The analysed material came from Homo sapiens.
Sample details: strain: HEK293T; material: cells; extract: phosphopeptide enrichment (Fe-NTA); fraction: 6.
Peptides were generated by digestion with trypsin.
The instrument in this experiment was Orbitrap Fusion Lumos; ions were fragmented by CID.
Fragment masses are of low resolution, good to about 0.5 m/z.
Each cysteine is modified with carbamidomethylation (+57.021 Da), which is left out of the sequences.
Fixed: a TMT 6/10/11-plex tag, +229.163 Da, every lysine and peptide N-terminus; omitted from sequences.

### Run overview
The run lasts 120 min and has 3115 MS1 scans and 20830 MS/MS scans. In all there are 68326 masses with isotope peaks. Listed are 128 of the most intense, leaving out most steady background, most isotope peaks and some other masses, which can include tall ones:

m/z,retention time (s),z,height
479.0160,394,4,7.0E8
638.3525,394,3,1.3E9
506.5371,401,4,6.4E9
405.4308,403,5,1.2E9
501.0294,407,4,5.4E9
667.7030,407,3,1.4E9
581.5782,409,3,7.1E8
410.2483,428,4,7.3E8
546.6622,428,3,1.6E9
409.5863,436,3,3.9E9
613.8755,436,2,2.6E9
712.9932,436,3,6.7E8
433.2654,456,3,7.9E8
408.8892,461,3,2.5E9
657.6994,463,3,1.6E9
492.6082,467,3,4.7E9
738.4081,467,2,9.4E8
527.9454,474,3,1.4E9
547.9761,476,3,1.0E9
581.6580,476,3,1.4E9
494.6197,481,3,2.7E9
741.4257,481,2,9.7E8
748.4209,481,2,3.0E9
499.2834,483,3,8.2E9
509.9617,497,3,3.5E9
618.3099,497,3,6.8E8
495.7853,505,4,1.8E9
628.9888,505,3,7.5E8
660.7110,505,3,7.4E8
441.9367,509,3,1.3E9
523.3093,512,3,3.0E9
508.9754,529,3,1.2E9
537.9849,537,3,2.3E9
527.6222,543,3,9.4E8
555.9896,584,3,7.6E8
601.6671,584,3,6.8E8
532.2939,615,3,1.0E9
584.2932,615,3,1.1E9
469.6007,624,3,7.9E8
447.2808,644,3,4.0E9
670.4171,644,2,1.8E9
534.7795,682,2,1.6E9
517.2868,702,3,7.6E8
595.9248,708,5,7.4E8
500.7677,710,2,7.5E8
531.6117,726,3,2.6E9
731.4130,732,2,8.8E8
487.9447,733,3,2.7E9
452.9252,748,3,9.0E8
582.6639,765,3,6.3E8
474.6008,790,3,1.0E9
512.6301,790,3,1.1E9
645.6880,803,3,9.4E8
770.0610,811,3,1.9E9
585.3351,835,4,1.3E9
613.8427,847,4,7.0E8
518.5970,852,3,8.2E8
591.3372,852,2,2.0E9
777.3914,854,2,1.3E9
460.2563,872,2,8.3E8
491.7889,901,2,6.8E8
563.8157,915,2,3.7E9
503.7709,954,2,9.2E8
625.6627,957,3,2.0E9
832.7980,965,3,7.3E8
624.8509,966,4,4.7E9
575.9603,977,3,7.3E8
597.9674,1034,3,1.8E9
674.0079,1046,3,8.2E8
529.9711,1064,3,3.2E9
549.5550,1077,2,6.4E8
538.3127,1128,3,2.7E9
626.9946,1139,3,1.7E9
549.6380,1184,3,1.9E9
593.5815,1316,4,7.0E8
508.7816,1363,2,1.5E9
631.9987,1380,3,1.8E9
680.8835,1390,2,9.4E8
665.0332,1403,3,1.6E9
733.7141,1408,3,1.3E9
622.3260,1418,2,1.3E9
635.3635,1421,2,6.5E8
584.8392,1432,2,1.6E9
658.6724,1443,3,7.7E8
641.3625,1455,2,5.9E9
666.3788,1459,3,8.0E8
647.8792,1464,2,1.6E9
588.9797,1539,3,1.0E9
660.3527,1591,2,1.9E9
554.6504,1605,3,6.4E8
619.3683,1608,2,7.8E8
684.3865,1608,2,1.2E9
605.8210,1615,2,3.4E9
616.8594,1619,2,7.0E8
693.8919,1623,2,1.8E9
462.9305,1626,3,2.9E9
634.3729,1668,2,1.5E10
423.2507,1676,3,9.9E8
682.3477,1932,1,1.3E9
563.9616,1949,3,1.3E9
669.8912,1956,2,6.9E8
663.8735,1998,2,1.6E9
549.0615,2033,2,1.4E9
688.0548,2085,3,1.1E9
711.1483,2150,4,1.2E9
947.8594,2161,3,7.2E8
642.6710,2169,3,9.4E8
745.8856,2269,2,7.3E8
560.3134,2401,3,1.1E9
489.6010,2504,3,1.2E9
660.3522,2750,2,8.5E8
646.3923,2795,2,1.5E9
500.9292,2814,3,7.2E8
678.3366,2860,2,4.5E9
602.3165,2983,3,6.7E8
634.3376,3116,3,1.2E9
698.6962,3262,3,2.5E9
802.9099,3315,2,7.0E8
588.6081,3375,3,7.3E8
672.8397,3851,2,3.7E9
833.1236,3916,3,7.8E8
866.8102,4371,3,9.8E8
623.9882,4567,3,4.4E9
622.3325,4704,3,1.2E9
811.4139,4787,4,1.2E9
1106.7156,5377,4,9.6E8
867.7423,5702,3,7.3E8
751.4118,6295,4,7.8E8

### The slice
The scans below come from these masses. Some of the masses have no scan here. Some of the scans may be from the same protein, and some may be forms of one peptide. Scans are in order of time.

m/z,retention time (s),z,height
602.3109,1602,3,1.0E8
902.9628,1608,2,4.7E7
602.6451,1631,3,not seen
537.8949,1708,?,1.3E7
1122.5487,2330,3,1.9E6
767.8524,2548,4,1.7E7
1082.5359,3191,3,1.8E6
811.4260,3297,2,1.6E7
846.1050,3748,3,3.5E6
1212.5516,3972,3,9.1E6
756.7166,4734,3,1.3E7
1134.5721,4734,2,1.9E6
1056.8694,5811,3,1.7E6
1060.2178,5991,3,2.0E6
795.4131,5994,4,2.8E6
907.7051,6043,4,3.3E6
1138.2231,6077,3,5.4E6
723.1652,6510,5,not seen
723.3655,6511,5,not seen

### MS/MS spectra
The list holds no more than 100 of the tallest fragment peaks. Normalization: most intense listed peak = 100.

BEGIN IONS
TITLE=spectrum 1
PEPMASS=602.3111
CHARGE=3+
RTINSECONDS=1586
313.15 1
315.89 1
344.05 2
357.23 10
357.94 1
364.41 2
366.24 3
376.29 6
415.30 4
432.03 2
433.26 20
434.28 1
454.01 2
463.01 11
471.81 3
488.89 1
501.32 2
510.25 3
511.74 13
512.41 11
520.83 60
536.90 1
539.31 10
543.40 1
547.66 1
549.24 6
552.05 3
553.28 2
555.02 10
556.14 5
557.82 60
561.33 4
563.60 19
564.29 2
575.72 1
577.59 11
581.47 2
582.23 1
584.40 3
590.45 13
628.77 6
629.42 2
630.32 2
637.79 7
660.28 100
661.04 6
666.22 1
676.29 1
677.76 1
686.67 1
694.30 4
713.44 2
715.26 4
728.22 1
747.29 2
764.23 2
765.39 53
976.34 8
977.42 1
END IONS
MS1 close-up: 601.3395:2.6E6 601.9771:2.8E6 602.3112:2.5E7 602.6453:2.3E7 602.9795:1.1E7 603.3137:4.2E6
Proposed peptides:
1) LYTSAPNTS(ph)QGK | near certain
From: Deoxynucleotidyltransferase terminal-interacting protein 2 (DNTTIP2, Q5QJE6)
Labelled peaks:
y1	376.29
y2	433.26
y3	561.33
y7++	520.83
b4	694.30
b5	765.39
b8++	539.31
b11++	715.26
y5-H3PO4++	366.24
y7-H3PO4++	471.81
y7-H2O++	511.74
b10-H3PO4++	637.79
y2 13C	434.28

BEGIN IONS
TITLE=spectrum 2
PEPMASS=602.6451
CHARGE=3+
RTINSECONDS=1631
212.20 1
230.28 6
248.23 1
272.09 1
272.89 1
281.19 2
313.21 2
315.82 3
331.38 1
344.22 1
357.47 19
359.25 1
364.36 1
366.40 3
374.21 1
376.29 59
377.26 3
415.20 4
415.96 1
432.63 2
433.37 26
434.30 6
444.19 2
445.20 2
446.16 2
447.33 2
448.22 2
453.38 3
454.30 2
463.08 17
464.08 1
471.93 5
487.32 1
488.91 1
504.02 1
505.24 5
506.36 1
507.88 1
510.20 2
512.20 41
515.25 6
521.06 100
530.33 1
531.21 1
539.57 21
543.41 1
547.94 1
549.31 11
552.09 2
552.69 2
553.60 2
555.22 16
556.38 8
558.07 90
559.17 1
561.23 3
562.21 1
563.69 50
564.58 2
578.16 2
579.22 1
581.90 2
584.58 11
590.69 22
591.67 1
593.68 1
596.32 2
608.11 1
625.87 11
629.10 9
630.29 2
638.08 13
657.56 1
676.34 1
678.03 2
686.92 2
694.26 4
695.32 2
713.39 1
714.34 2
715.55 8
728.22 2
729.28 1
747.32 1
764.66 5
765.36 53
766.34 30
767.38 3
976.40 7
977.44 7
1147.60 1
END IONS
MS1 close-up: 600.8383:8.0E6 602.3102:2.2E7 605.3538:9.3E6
Proposed peptides:
1) LYTSAPNTS(ph)QGK at M+1 | very likely
2) LYTSAPNT(ph)SQGK at M+1 | long shot
These differ only in where the modification sits.
From: Deoxynucleotidyltransferase terminal-interacting protein 2 (DNTTIP2, Q5QJE6)
Labelled peaks under the best match:
y1	376.29
y2	433.37
y3	561.23
y4	728.22
y7++	521.06
b4	694.26
b5	765.36
b7	976.40
b8++	539.57
b11++	715.55
y4-H3PO4++	315.82
y5-H3PO4++	366.40
y6-H2O++	463.08
y7-H3PO4++	471.93
y9-H2O++	590.69
b10-H3PO4++	638.08
y1 13C	377.26
y2 13C	434.30
y3 13C	562.21
b4 13C	695.32
y4 13C	729.28
b5 13C	766.34

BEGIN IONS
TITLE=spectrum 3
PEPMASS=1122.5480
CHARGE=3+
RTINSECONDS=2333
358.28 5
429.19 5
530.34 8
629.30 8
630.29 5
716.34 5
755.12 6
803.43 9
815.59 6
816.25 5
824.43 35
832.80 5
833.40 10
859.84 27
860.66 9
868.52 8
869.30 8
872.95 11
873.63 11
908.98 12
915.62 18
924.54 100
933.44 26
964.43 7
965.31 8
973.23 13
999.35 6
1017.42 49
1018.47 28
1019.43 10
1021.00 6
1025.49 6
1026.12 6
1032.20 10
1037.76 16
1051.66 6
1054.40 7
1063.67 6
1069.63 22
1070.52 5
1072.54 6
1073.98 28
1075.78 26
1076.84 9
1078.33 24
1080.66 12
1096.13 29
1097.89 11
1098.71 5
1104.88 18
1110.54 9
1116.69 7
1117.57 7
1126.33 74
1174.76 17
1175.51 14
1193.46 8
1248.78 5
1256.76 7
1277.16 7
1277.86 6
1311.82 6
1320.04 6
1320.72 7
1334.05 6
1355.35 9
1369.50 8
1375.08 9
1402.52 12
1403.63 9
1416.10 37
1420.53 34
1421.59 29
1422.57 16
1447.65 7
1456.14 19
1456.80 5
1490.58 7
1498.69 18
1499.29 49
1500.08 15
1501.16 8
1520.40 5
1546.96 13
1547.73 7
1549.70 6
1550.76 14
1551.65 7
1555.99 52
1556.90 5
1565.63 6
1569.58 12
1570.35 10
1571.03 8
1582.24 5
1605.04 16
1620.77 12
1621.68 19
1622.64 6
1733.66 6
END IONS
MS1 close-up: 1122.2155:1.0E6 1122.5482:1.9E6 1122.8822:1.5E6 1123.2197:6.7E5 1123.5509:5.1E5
Proposed peptides:
1) QATVSWDSGGSDEAPPKPSRPGYPS(ph)PR at M+1 | very likely
From: Focal adhesion kinase 1 (PTK2, Q05397)
Labelled peaks:
y10	1193.46
y11	1550.76
y13++	872.95
y15++	973.23
y17++	1073.98
y20++	1174.76
b1	358.28
b2	429.19
b3	530.34
b4	629.30
b5	716.34
b7	1017.42
b12	1420.53
b14	1620.77
b20++	1256.76
b12-H2O	1402.52
b25-H3PO4++	1498.69
y12++ or y13-H3PO4++	824.43
b15++ or y14-H3PO4++	859.84
b26-H3PO4++ or b25++	1546.96
b7 13C	1018.47
b12-H2O 13C	1403.63
b12 13C	1421.59
y11 13C	1551.65

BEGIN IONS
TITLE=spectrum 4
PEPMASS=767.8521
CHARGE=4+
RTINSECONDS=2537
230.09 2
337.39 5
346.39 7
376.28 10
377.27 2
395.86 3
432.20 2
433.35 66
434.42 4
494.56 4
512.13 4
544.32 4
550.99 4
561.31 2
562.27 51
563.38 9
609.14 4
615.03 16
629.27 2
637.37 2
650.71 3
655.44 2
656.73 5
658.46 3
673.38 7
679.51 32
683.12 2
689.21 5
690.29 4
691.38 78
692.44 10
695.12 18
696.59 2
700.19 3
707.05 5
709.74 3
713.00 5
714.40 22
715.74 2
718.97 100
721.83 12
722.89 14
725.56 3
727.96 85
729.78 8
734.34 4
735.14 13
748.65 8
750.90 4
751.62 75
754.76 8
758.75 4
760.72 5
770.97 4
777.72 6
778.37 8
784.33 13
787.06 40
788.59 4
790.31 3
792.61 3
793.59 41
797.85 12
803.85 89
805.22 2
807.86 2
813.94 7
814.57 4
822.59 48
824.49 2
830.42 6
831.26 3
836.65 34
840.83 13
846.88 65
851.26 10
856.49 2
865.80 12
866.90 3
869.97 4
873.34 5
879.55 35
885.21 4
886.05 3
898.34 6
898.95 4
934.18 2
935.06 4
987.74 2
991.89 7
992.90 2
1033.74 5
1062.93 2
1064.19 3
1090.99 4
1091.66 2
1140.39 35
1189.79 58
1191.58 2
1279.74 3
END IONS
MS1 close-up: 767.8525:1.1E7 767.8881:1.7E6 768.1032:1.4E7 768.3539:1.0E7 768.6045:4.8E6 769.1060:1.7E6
Proposed peptides:
1) GPGAPGLAHLQESQAGS(ph)DT(ph)DVEEGK | near certain
From: Mediator of DNA damage checkpoint protein 1 (MDC1, Q14676)
Labelled peaks:
y1	376.28
y2	433.35
y3	562.27
y4	691.38
y5	790.31
y13++	856.49
b11++	615.03
b12++	679.51
b13++	722.89
b14++	787.06
b15++	822.59
b16++	851.26
b21++	1189.79
y4-H2O	673.38
b19-H3PO4++	1033.74
b20-H3PO4++	1090.99
b14-NH3++ or b14-H2O++	778.37
b20++ or b21-H3PO4++	1140.39
y1 13C	377.27
y2 13C	434.42
y3 13C	563.38
y4 13C	692.44

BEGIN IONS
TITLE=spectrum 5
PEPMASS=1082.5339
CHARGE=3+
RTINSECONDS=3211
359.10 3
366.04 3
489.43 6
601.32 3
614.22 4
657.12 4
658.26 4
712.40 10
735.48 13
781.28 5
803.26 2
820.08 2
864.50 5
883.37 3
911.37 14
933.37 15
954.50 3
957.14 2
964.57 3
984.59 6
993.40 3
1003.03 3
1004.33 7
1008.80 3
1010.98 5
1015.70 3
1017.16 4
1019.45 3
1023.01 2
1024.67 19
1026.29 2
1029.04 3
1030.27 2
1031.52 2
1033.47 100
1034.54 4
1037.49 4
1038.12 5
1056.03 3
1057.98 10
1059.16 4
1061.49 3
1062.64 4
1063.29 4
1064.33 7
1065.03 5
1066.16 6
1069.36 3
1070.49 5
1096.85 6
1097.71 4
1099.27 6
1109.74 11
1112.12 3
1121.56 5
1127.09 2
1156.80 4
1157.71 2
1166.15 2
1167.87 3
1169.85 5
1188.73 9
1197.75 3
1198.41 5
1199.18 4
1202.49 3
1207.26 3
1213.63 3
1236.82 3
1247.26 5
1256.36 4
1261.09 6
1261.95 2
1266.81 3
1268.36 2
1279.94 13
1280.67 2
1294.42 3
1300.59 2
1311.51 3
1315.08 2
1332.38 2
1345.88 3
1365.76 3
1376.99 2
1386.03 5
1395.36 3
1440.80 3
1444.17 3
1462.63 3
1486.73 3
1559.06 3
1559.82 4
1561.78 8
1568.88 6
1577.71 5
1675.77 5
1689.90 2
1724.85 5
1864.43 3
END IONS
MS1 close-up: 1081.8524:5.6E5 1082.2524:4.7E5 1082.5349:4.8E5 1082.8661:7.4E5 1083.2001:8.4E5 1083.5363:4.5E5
Proposed peptides:
1) EPSAPSIPTPAYQSS(ph)PAGGHAPTPPTPAPR | very likely
2) EPSAPSIPTPAYQS(ph)SPAGGHAPTPPTPAPR | long shot
These differ only in where the modification sits.
From: Programmed cell death 6-interacting protein (PDCD6IP, Q8WUM4)
Labelled peaks under the best match:
y7	735.48
y9	933.37
y15++	712.40
b1	359.10
b4	614.22
b9	1109.74
b12	1440.80
b13	1568.88
b18++	1024.67
b20++	1121.56
y22-H3PO4++	1070.49
b10-H2O	1188.73
b15-H3PO4	1724.85
b23-H3PO4++	1207.26
b7 or b16-H3PO4++	911.37

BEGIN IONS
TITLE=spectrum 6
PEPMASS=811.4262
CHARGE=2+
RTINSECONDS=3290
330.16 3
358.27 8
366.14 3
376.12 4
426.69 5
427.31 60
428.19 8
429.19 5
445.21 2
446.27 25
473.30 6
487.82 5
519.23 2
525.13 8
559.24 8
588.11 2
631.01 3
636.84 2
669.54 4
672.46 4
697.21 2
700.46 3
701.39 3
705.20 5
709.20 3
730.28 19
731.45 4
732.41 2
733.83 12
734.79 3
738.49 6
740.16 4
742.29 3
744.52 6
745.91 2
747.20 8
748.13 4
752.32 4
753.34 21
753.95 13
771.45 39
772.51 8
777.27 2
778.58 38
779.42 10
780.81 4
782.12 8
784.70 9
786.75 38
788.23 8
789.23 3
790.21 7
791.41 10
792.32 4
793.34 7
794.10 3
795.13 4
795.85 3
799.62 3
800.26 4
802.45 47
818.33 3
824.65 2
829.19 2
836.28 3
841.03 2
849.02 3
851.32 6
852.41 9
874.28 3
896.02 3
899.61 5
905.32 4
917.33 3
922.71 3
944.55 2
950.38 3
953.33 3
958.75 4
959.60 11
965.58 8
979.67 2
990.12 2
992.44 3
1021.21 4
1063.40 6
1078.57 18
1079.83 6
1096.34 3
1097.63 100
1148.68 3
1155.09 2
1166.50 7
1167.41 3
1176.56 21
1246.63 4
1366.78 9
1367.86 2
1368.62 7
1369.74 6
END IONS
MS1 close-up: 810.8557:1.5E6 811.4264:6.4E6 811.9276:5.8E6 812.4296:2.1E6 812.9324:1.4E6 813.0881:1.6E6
Proposed peptides:
1) QS(ph)PTLNLLPSSR | near certain
From: Ubinuclein-2 (UBN2, Q6ZU65)
Labelled peaks:
y4	446.27
y5	559.24
y6	672.46
y7	786.75
y8	899.61
y10	1097.63
b1	358.27
b2	525.13
b5	836.28
b6	950.38
b7	1063.40
b8	1176.56
y11-H2O	1246.63
b2-H3PO4	427.31
b5-H3PO4	738.49
b5-H2O	818.33
b6-H3PO4	852.41
b7-H3PO4	965.58
b8-H3PO4	1078.57
a1	330.16
precursor-H2O++	802.45
b2-H3PO4 13C	428.19

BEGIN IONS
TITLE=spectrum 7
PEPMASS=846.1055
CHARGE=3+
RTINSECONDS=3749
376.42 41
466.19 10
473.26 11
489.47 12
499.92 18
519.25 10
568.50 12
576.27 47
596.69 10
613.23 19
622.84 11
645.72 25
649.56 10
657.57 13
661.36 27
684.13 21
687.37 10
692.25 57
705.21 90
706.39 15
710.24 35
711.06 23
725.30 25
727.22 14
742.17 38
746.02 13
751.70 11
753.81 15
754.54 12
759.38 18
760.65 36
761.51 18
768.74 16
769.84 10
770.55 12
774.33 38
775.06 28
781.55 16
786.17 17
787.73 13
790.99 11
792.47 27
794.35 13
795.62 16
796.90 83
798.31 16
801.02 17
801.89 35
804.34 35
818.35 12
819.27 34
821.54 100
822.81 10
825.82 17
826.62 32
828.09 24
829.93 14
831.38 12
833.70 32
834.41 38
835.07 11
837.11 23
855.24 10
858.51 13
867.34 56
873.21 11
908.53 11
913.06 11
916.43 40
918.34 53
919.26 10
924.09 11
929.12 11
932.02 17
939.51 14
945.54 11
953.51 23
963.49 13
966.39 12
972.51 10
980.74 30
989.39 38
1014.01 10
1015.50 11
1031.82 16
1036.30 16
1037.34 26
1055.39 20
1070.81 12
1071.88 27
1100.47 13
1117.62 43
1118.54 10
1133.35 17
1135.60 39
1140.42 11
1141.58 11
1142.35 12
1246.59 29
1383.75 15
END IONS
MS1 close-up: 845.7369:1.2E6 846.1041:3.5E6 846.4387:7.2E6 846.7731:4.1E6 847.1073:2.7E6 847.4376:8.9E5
Proposed peptides:
1) S(ph)SENILTVHEQANVESLK | likely
2) SS(ph)ENILTVHEQANVESLK | long shot
These differ only in where the modification sits.
From: Deoxynucleotidyltransferase terminal-interacting protein 2 (DNTTIP2, Q5QJE6)
Labelled peaks under the best match:
y1	376.42
y3	576.27
y4	705.21
y5	804.34
y6	918.34
y7	989.39
y8	1117.62
y9	1246.59
y10	1383.75
y10++	692.25
y12++	792.47
b3	613.23
b4	727.22
b9++	645.72
b10++	710.24
b11++	774.33
b14++	916.43
b15++	980.74
b7-NH3	1037.34
b8-H3PO4	1055.39
b9-H3PO4++	596.69
b10-H3PO4++	661.36
b11-H3PO4++	725.30
b12-H3PO4++	760.65
b15-H3PO4++	932.02
y11++ or b5-H3PO4	742.17
b14-H3PO4++ or b13++	867.34
b6 or y15-H2O++	953.51
y4 13C	706.39
y6 13C	919.26
y8 13C	1118.54

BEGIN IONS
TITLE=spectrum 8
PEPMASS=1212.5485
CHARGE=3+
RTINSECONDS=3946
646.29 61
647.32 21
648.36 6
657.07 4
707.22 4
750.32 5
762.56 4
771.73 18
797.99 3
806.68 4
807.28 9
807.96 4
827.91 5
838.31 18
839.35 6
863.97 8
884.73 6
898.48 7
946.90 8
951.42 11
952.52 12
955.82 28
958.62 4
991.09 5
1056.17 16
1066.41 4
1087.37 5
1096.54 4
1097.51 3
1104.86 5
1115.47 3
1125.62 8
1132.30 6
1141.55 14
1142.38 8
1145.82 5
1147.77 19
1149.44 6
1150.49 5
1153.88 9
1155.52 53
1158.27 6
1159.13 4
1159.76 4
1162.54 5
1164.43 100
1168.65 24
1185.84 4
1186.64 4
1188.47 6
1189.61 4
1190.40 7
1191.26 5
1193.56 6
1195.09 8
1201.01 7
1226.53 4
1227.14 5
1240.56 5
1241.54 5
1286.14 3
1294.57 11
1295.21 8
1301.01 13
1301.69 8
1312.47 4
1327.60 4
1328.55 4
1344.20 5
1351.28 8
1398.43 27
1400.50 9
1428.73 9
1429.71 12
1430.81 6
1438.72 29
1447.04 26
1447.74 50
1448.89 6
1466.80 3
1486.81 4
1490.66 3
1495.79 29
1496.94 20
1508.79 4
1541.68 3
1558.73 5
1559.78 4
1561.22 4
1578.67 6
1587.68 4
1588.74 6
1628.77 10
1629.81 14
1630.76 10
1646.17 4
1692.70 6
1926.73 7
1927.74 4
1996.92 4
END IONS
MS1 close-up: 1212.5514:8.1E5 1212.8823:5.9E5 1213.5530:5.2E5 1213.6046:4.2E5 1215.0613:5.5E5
Proposed peptides:
1) SLTDPSQES(ph)HTEAISDAETSSSDISFSGIATR | likely
2) SLTDPSQESHTEAIS(ph)DAETSSSDISFSGIATR | long shot
3) SLTDPSQESHT(ph)EAISDAETSSSDISFSGIATR | long shot
These differ only in where the modification sits.
From: Deoxynucleotidyltransferase terminal-interacting protein 2 (DNTTIP2, Q5QJE6)
Labelled peaks under the best match:
y8	838.31
y9	951.42
y10	1066.41
y12	1240.56
y13	1327.60
y14	1428.73
y16	1628.77
y27++	1447.04
y28++	1495.79
b4	646.29
b7	958.62
b8	1087.37
b13	1692.70
b28++	1588.74
y27-H3PO4++	1398.43
b12-H3PO4++	762.56
b13-H3PO4++	797.99
b16-H3PO4++	955.82
b17-H3PO4++	991.09
b20-H3PO4++	1149.44
b23-H3PO4++	1294.57
y8 13C	839.35
y13 13C	1328.55

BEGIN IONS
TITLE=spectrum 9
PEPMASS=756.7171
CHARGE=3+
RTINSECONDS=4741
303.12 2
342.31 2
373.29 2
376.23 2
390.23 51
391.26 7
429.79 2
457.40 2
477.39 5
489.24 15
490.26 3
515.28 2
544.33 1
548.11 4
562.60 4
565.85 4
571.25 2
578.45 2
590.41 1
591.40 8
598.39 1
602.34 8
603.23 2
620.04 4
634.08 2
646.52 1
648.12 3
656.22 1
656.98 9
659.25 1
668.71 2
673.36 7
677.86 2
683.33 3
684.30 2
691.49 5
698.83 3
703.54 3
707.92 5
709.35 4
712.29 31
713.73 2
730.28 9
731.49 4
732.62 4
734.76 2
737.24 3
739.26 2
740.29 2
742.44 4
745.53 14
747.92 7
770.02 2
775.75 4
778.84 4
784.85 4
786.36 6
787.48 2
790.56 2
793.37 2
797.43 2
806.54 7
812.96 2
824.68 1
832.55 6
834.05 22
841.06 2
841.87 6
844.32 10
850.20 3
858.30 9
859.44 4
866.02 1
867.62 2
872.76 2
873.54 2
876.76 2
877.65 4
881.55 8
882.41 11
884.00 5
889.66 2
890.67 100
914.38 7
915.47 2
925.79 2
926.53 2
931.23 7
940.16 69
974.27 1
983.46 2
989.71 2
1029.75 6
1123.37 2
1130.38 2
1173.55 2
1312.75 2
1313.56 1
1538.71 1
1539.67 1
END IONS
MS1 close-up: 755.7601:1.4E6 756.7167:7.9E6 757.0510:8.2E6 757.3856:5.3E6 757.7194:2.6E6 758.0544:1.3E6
Proposed peptides:
1) NLSELQDTS(ph)LQQLVSQR | very likely
From: Deoxynucleotidyltransferase terminal-interacting protein 2 (DNTTIP2, Q5QJE6)
Labelled peaks:
y3	390.23
y4	489.24
y5	602.34
y6	730.28
y7	858.30
y11++	677.86
b4	673.36
b5	786.36
b6	914.38
b8++	565.85
b12++	834.05
b13++	890.67
b14++	940.16
b15++	983.46
y6-H2O	712.29
b10-H3PO4	1312.75
b10-H3PO4++	656.98
b12-H3PO4++	784.85
y3 13C	391.26
y4 13C	490.26
y5 13C	603.23
b5 13C	787.48
y7 13C	859.44
b6 13C	915.47
b10-H3PO4 13C	1313.56

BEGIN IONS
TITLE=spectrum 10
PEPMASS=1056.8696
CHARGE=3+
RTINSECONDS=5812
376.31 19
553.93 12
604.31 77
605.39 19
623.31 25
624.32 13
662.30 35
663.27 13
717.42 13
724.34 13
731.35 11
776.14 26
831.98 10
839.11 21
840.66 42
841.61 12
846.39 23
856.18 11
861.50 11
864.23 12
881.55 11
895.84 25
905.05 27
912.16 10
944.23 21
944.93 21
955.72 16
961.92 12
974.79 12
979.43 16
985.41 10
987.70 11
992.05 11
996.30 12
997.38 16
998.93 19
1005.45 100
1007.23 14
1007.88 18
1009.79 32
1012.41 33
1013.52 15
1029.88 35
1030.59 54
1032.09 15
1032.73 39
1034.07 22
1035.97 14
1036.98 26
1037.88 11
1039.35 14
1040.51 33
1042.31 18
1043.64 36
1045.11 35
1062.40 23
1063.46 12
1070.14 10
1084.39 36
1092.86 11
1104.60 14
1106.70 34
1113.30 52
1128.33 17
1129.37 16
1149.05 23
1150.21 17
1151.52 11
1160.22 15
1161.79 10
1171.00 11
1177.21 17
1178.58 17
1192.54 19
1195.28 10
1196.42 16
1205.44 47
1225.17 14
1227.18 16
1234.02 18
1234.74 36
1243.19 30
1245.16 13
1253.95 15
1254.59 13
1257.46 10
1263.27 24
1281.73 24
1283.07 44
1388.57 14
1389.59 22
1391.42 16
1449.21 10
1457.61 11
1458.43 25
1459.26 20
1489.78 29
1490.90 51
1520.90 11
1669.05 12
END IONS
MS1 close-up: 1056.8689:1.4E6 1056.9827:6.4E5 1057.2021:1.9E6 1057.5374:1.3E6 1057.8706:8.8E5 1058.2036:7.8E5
Proposed peptides:
1) GFIDSDT(ph)DAEEERIPATPVVIPMK | long shot
2) GFIDSDTDAEEERIPAT(ph)PVVIPMK | long shot
3) GFIDS(ph)DTDAEEERIPATPVVIPMK | long shot
These differ only in where the modification sits.
From: Mediator of DNA damage checkpoint protein 1 (MDC1, Q14676)
Labelled peaks under the best match:
y1	376.31
y3	604.31
y4	717.42
y7	1012.41
y8	1113.30
y10	1281.73
y12++	776.14
y13++	840.66
y14++	905.05
y16++	1005.45
y20++	1253.95
b4	662.30
b6	864.23
b7	1045.11
b8	1160.22
b19++	1177.21
b21++	1283.07
b5-H2O	731.35
b6-H2O	846.39
b11-H3PO4	1391.42
b16-H3PO4++	979.43
b17-H3PO4++	1029.88
b21-H3PO4++	1234.02
b14++ or b15-H3PO4++	944.23
b8-H3PO4 or y17++	1062.40
y3 13C	605.39
b4 13C	663.27
y7 13C	1013.52

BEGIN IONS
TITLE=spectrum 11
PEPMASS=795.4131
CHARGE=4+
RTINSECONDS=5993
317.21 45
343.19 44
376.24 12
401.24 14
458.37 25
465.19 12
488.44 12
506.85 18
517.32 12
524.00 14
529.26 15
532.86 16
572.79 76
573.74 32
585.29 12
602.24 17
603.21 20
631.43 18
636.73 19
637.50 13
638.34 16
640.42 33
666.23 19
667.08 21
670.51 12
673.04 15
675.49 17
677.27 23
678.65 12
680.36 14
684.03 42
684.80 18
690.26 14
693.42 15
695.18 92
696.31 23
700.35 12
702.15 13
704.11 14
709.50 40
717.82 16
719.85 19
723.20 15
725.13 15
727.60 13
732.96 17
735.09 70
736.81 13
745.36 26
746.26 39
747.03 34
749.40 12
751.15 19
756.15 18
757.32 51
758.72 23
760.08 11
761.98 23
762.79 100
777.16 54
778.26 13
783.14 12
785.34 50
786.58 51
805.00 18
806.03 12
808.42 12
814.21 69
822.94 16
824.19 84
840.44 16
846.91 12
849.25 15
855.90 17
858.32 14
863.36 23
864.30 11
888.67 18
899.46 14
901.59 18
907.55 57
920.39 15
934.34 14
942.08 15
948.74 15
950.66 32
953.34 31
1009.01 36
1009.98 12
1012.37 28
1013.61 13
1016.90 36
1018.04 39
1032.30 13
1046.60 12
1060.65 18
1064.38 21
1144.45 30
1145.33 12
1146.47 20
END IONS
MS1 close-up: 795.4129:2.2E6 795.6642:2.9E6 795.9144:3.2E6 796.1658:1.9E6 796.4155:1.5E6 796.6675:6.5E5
Proposed peptides:
1) SPPPSPGPLGYSSVGTPVGAPLS(ph)PVLDPAR | near certain
From: Zinc finger protein ZIC 5 (ZIC5, Q96T25)
Labelled peaks:
y3	343.19
y4	458.37
y6	670.51
y8	934.34
y10	1144.45
y10++	572.79
y14++	735.09
y15++	785.34
y16++	814.21
y17++	863.36
y19++	950.66
y20++	1032.30
y21++	1060.65
b1	317.21
b5	695.18
b16++	855.90
b20++	1018.04
y10-H3PO4	1046.60
b20-H2O++	1009.01
b5 13C	696.31
y10 13C	1145.33

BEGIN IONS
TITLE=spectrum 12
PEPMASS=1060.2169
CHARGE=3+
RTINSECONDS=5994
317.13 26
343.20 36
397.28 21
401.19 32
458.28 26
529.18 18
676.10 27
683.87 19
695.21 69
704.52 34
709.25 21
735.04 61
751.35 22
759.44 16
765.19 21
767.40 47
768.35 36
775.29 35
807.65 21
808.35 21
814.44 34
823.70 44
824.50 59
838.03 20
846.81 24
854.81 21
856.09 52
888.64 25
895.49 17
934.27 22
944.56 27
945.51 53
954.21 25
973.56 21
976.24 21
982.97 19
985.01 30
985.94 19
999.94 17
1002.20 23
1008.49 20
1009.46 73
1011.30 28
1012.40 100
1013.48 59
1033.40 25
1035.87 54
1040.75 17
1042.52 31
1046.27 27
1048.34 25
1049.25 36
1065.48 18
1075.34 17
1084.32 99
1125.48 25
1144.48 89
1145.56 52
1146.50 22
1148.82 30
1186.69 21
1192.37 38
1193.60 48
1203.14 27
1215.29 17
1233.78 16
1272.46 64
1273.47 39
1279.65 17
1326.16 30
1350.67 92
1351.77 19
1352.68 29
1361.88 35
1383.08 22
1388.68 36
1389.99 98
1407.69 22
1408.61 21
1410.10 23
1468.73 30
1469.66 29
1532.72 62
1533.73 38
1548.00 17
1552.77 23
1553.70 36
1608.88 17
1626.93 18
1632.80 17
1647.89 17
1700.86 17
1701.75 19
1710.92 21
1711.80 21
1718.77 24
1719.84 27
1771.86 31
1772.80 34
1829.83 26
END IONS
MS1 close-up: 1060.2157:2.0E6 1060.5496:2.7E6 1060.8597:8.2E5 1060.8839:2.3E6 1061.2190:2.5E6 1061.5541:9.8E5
Same neutral mass as scan 11, in a different charge state and at about the same time. The peaks in common include that scan's b1, b5, b16++, y3, y4, y8, y10 and y14++.
Proposed peptides:
1) SPPPSPGPLGYSSVGTPVGAPLS(ph)PVLDPAR | near certain
From: Zinc finger protein ZIC 5 (ZIC5, Q96T25)
Labelled peaks:
y3	343.20
y4	458.28
y7	767.40
y8	934.27
y10	1144.48
y11	1215.29
y12	1272.46
y14	1468.73
y14++	735.04
y16	1626.93
y28++	1383.08
b1	317.13
b5	695.21
b11	1279.65
b14	1552.77
b16	1710.92
b16++	856.09
b18++	954.21
b16-H2O++	846.81
b17-H2O++	895.49
b19-H2O++	973.56
y20-H3PO4++ or b19++	982.97
y10 13C	1145.56
y12 13C	1273.47
y14 13C	1469.66
b16 13C	1711.80

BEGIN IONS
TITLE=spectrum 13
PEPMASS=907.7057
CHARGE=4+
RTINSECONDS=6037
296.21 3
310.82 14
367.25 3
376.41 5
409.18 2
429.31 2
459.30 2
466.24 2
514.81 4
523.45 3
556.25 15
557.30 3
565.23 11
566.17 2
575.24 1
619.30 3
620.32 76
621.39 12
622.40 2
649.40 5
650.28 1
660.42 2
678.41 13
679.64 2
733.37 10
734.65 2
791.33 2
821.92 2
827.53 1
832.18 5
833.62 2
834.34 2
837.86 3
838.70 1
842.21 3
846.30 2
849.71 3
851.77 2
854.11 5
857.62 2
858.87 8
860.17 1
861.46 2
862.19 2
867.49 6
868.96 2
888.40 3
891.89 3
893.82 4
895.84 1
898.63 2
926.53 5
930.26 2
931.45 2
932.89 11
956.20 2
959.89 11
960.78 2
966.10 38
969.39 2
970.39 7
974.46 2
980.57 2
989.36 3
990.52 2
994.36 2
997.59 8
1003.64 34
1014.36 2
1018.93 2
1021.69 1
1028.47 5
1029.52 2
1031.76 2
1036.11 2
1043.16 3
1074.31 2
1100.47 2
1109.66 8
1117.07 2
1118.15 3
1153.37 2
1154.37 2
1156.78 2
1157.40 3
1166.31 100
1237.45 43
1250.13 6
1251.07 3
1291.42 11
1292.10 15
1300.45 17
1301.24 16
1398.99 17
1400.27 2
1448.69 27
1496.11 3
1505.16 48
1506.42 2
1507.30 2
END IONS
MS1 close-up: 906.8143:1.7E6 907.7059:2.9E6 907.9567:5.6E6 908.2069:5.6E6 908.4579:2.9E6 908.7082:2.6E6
Proposed peptides:
1) AQPFGFIDS(ph)DTDAEEERIPATPVVIPM(ox)K | likely
2) AQPFGFIDSDT(ph)DAEEERIPATPVVIPM(ox)K | long shot
These differ only in where the modification sits.
From: Mediator of DNA damage checkpoint protein 1 (MDC1, Q14676)
Labelled peaks under the best match:
y1	376.41
y2	523.45
y3	620.32
y3++	310.82
y4	733.37
y4++	367.25
y7	1028.47
y7++	514.81
y8++	565.23
y10++	649.40
b17++	1109.66
b18++	1166.31
b20++	1250.13
b23++	1398.99
b25++	1505.16
b18-H3PO4++	1117.07
b22-H3PO4++ or b21++	1300.45
y3 13C	621.39
y7 13C	1029.52

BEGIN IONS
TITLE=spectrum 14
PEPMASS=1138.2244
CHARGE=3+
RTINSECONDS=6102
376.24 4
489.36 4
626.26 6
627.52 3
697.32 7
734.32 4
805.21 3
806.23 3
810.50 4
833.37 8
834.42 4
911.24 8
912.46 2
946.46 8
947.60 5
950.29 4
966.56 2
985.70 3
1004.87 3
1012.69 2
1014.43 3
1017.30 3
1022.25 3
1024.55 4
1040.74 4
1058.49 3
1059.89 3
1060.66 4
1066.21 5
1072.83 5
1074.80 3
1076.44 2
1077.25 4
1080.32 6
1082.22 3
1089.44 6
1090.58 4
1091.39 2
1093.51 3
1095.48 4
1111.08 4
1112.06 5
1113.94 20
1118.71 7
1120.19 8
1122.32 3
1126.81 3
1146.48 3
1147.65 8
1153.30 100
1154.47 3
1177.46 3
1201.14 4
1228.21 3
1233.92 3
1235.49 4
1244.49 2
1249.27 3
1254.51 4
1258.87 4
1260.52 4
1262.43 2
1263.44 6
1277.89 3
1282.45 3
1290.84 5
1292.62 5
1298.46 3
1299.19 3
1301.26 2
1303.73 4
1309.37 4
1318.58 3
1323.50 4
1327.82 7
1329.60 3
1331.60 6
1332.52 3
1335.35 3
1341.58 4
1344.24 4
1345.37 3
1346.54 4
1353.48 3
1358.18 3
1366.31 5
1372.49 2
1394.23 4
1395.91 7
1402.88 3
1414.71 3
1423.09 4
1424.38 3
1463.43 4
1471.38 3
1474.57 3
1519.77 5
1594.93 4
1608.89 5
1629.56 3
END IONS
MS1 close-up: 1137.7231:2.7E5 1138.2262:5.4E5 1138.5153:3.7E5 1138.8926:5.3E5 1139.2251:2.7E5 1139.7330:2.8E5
Proposed peptides:
1) SQASMVINSDT(ph)DDEEEVSAALTLAHLK | toss-up
2) SQASMVINS(ph)DTDDEEEVSAALTLAHLK | long shot
These differ only in where the modification sits.
From: Mediator of DNA damage checkpoint protein 1 (MDC1, Q14676)
Labelled peaks under the best match:
y1	376.24
y2	489.36
y3	626.26
y4	697.32
y5	810.50
y7	1024.55
b5	734.32
b6	833.37
b7	946.46
b9	1147.65
b10	1262.43
b6 13C	834.42
b7 13C	947.60

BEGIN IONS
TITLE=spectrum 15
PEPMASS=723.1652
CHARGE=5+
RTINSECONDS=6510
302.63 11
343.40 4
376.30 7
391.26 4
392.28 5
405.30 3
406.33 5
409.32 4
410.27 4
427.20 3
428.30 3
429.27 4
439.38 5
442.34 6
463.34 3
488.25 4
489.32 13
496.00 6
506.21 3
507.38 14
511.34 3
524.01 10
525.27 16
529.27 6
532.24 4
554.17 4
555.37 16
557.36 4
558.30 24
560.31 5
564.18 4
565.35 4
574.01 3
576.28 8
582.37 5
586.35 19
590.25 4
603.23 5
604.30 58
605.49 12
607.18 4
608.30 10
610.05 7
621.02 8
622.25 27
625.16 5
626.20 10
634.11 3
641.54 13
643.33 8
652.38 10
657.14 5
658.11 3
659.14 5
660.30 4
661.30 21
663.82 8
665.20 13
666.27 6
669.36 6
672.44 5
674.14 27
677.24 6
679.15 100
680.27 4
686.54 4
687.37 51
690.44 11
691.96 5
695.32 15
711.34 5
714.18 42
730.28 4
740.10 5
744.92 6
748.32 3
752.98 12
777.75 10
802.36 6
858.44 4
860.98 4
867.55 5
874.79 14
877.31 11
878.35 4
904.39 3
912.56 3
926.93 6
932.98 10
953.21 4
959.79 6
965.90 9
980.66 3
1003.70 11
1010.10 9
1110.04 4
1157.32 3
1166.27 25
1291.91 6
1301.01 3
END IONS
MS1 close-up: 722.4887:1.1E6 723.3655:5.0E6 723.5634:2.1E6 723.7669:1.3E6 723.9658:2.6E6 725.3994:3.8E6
Proposed peptides:
1) AQPFGFIDS(ph)DTDAEEERIPATPVVIPMK | toss-up
2) AQPFGFIDSDT(ph)DAEEERIPATPVVIPMK | long shot
3) AQPFGFIDSDTDAEEERIPAT(ph)PVVIPMK | long shot
These differ only in where the modification sits.
From: Mediator of DNA damage checkpoint protein 1 (MDC1, Q14676)
Labelled peaks under the best match:
y1	376.30
y2	507.38
y3	604.30
y3++	302.63
y10++	641.54
y21+++	874.79
b2	429.27
b5	730.28
b6	877.31
b18++	1166.27
y2-H2O	489.32
y3-H2O	586.35
y3 13C	605.49
b6 13C	878.35

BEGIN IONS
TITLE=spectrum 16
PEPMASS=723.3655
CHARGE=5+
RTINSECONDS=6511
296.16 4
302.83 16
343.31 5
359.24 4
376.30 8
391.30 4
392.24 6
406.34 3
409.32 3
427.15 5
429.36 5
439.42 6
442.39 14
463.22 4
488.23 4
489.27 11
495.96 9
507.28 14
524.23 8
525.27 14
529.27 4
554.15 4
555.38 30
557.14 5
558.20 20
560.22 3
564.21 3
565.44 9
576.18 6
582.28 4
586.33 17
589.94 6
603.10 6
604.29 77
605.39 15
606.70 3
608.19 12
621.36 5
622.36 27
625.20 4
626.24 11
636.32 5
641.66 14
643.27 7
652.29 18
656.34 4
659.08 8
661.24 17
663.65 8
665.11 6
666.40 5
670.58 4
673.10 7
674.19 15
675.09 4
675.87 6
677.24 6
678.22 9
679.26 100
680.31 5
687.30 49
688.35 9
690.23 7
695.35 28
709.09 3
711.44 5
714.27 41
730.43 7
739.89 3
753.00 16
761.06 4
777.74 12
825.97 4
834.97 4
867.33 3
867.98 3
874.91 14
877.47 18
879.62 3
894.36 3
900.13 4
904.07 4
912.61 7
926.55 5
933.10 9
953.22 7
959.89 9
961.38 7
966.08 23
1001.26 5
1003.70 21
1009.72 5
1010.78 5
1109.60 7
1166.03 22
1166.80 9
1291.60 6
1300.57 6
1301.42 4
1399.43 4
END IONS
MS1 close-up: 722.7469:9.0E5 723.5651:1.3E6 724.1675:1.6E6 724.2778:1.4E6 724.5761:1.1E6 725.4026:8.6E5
Proposed peptides:
1) AQPFGFIDS(ph)DTDAEEERIPATPVVIPMK at M+1 | toss-up
2) AQPFGFIDSDT(ph)DAEEERIPATPVVIPMK at M+1 | long shot
3) AQPFGFIDSDTDAEEERIPAT(ph)PVVIPMK at M+1 | long shot
These differ only in where the modification sits.
From: Mediator of DNA damage checkpoint protein 1 (MDC1, Q14676)
Labelled peaks under the best match:
y1	376.30
y2	507.28
y3	604.29
y3++	302.83
y10++	641.66
y21+++	874.91
b2	429.36
b5	730.43
b6	877.47
b7++	495.96
b17++	1109.60
y2-H2O	489.27
y3-H2O	586.33
b4-NH3	656.34
b24-H3PO4++	1399.43
b18++ or b19-H3PO4++	1166.03
y3 13C	605.39

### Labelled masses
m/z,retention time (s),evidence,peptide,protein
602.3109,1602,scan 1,LYTSAPNTS(ph)QGK,DNTTIP2
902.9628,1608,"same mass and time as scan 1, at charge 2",LYTSAPNTS(ph)QGK,DNTTIP2
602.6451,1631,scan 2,LYTSAPNTS(ph)QGK at M+1 (site uncertain),DNTTIP2
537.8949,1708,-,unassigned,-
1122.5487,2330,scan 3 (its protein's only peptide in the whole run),QATVSWDSGGSDEAPPKPSRPGYPS(ph)PR at M+1,PTK2 (rests on one peptide)
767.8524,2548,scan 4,GPGAPGLAHLQESQAGS(ph)DT(ph)DVEEGK,MDC1
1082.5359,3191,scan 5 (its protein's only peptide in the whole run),EPSAPSIPTPAYQSS(ph)PAGGHAPTPPTPAPR (site uncertain),PDCD6IP (rests on one peptide)
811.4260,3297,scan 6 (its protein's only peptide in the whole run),QS(ph)PTLNLLPSSR,UBN2 (rests on one peptide)
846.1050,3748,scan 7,S(ph)SENILTVHEQANVESLK (site uncertain),DNTTIP2
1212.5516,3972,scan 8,SLTDPSQES(ph)HTEAISDAETSSSDISFSGIATR (site uncertain),DNTTIP2
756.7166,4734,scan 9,NLSELQDTS(ph)LQQLVSQR,DNTTIP2
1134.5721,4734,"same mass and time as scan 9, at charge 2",NLSELQDTS(ph)LQQLVSQR,DNTTIP2
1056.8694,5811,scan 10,GFIDSDT(ph)DAEEERIPATPVVIPMK (site uncertain),MDC1
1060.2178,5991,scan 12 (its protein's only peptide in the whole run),SPPPSPGPLGYSSVGTPVGAPLS(ph)PVLDPAR,ZIC5 (rests on one peptide)
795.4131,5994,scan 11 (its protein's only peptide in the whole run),SPPPSPGPLGYSSVGTPVGAPLS(ph)PVLDPAR,ZIC5 (rests on one peptide)
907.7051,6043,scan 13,AQPFGFIDS(ph)DTDAEEERIPATPVVIPM(ox)K (site uncertain),MDC1
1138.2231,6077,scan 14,SQASMVINSDT(ph)DDEEEVSAALTLAHLK (site uncertain),MDC1
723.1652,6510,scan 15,AQPFGFIDS(ph)DTDAEEERIPATPVVIPMK (site uncertain),MDC1
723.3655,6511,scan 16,AQPFGFIDS(ph)DTDAEEERIPATPVVIPMK at M+1 (site uncertain),MDC1

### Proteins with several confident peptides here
- Scans 1, 2, 7, 8 and 9: 4 peptides of Deoxynucleotidyltransferase terminal-interacting protein 2 (DNTTIP2, Q5QJE6). These scans cover residues 170-201, 273-290, 322-338 and 426-437 of its 756 residues.
- Scans 4, 10, 13, 14, 15 and 16: 4 peptides of Mediator of DNA damage checkpoint protein 1 (MDC1, Q14676). These scans cover residues 321-348, 360-384 and 394-420 of its 2089 residues.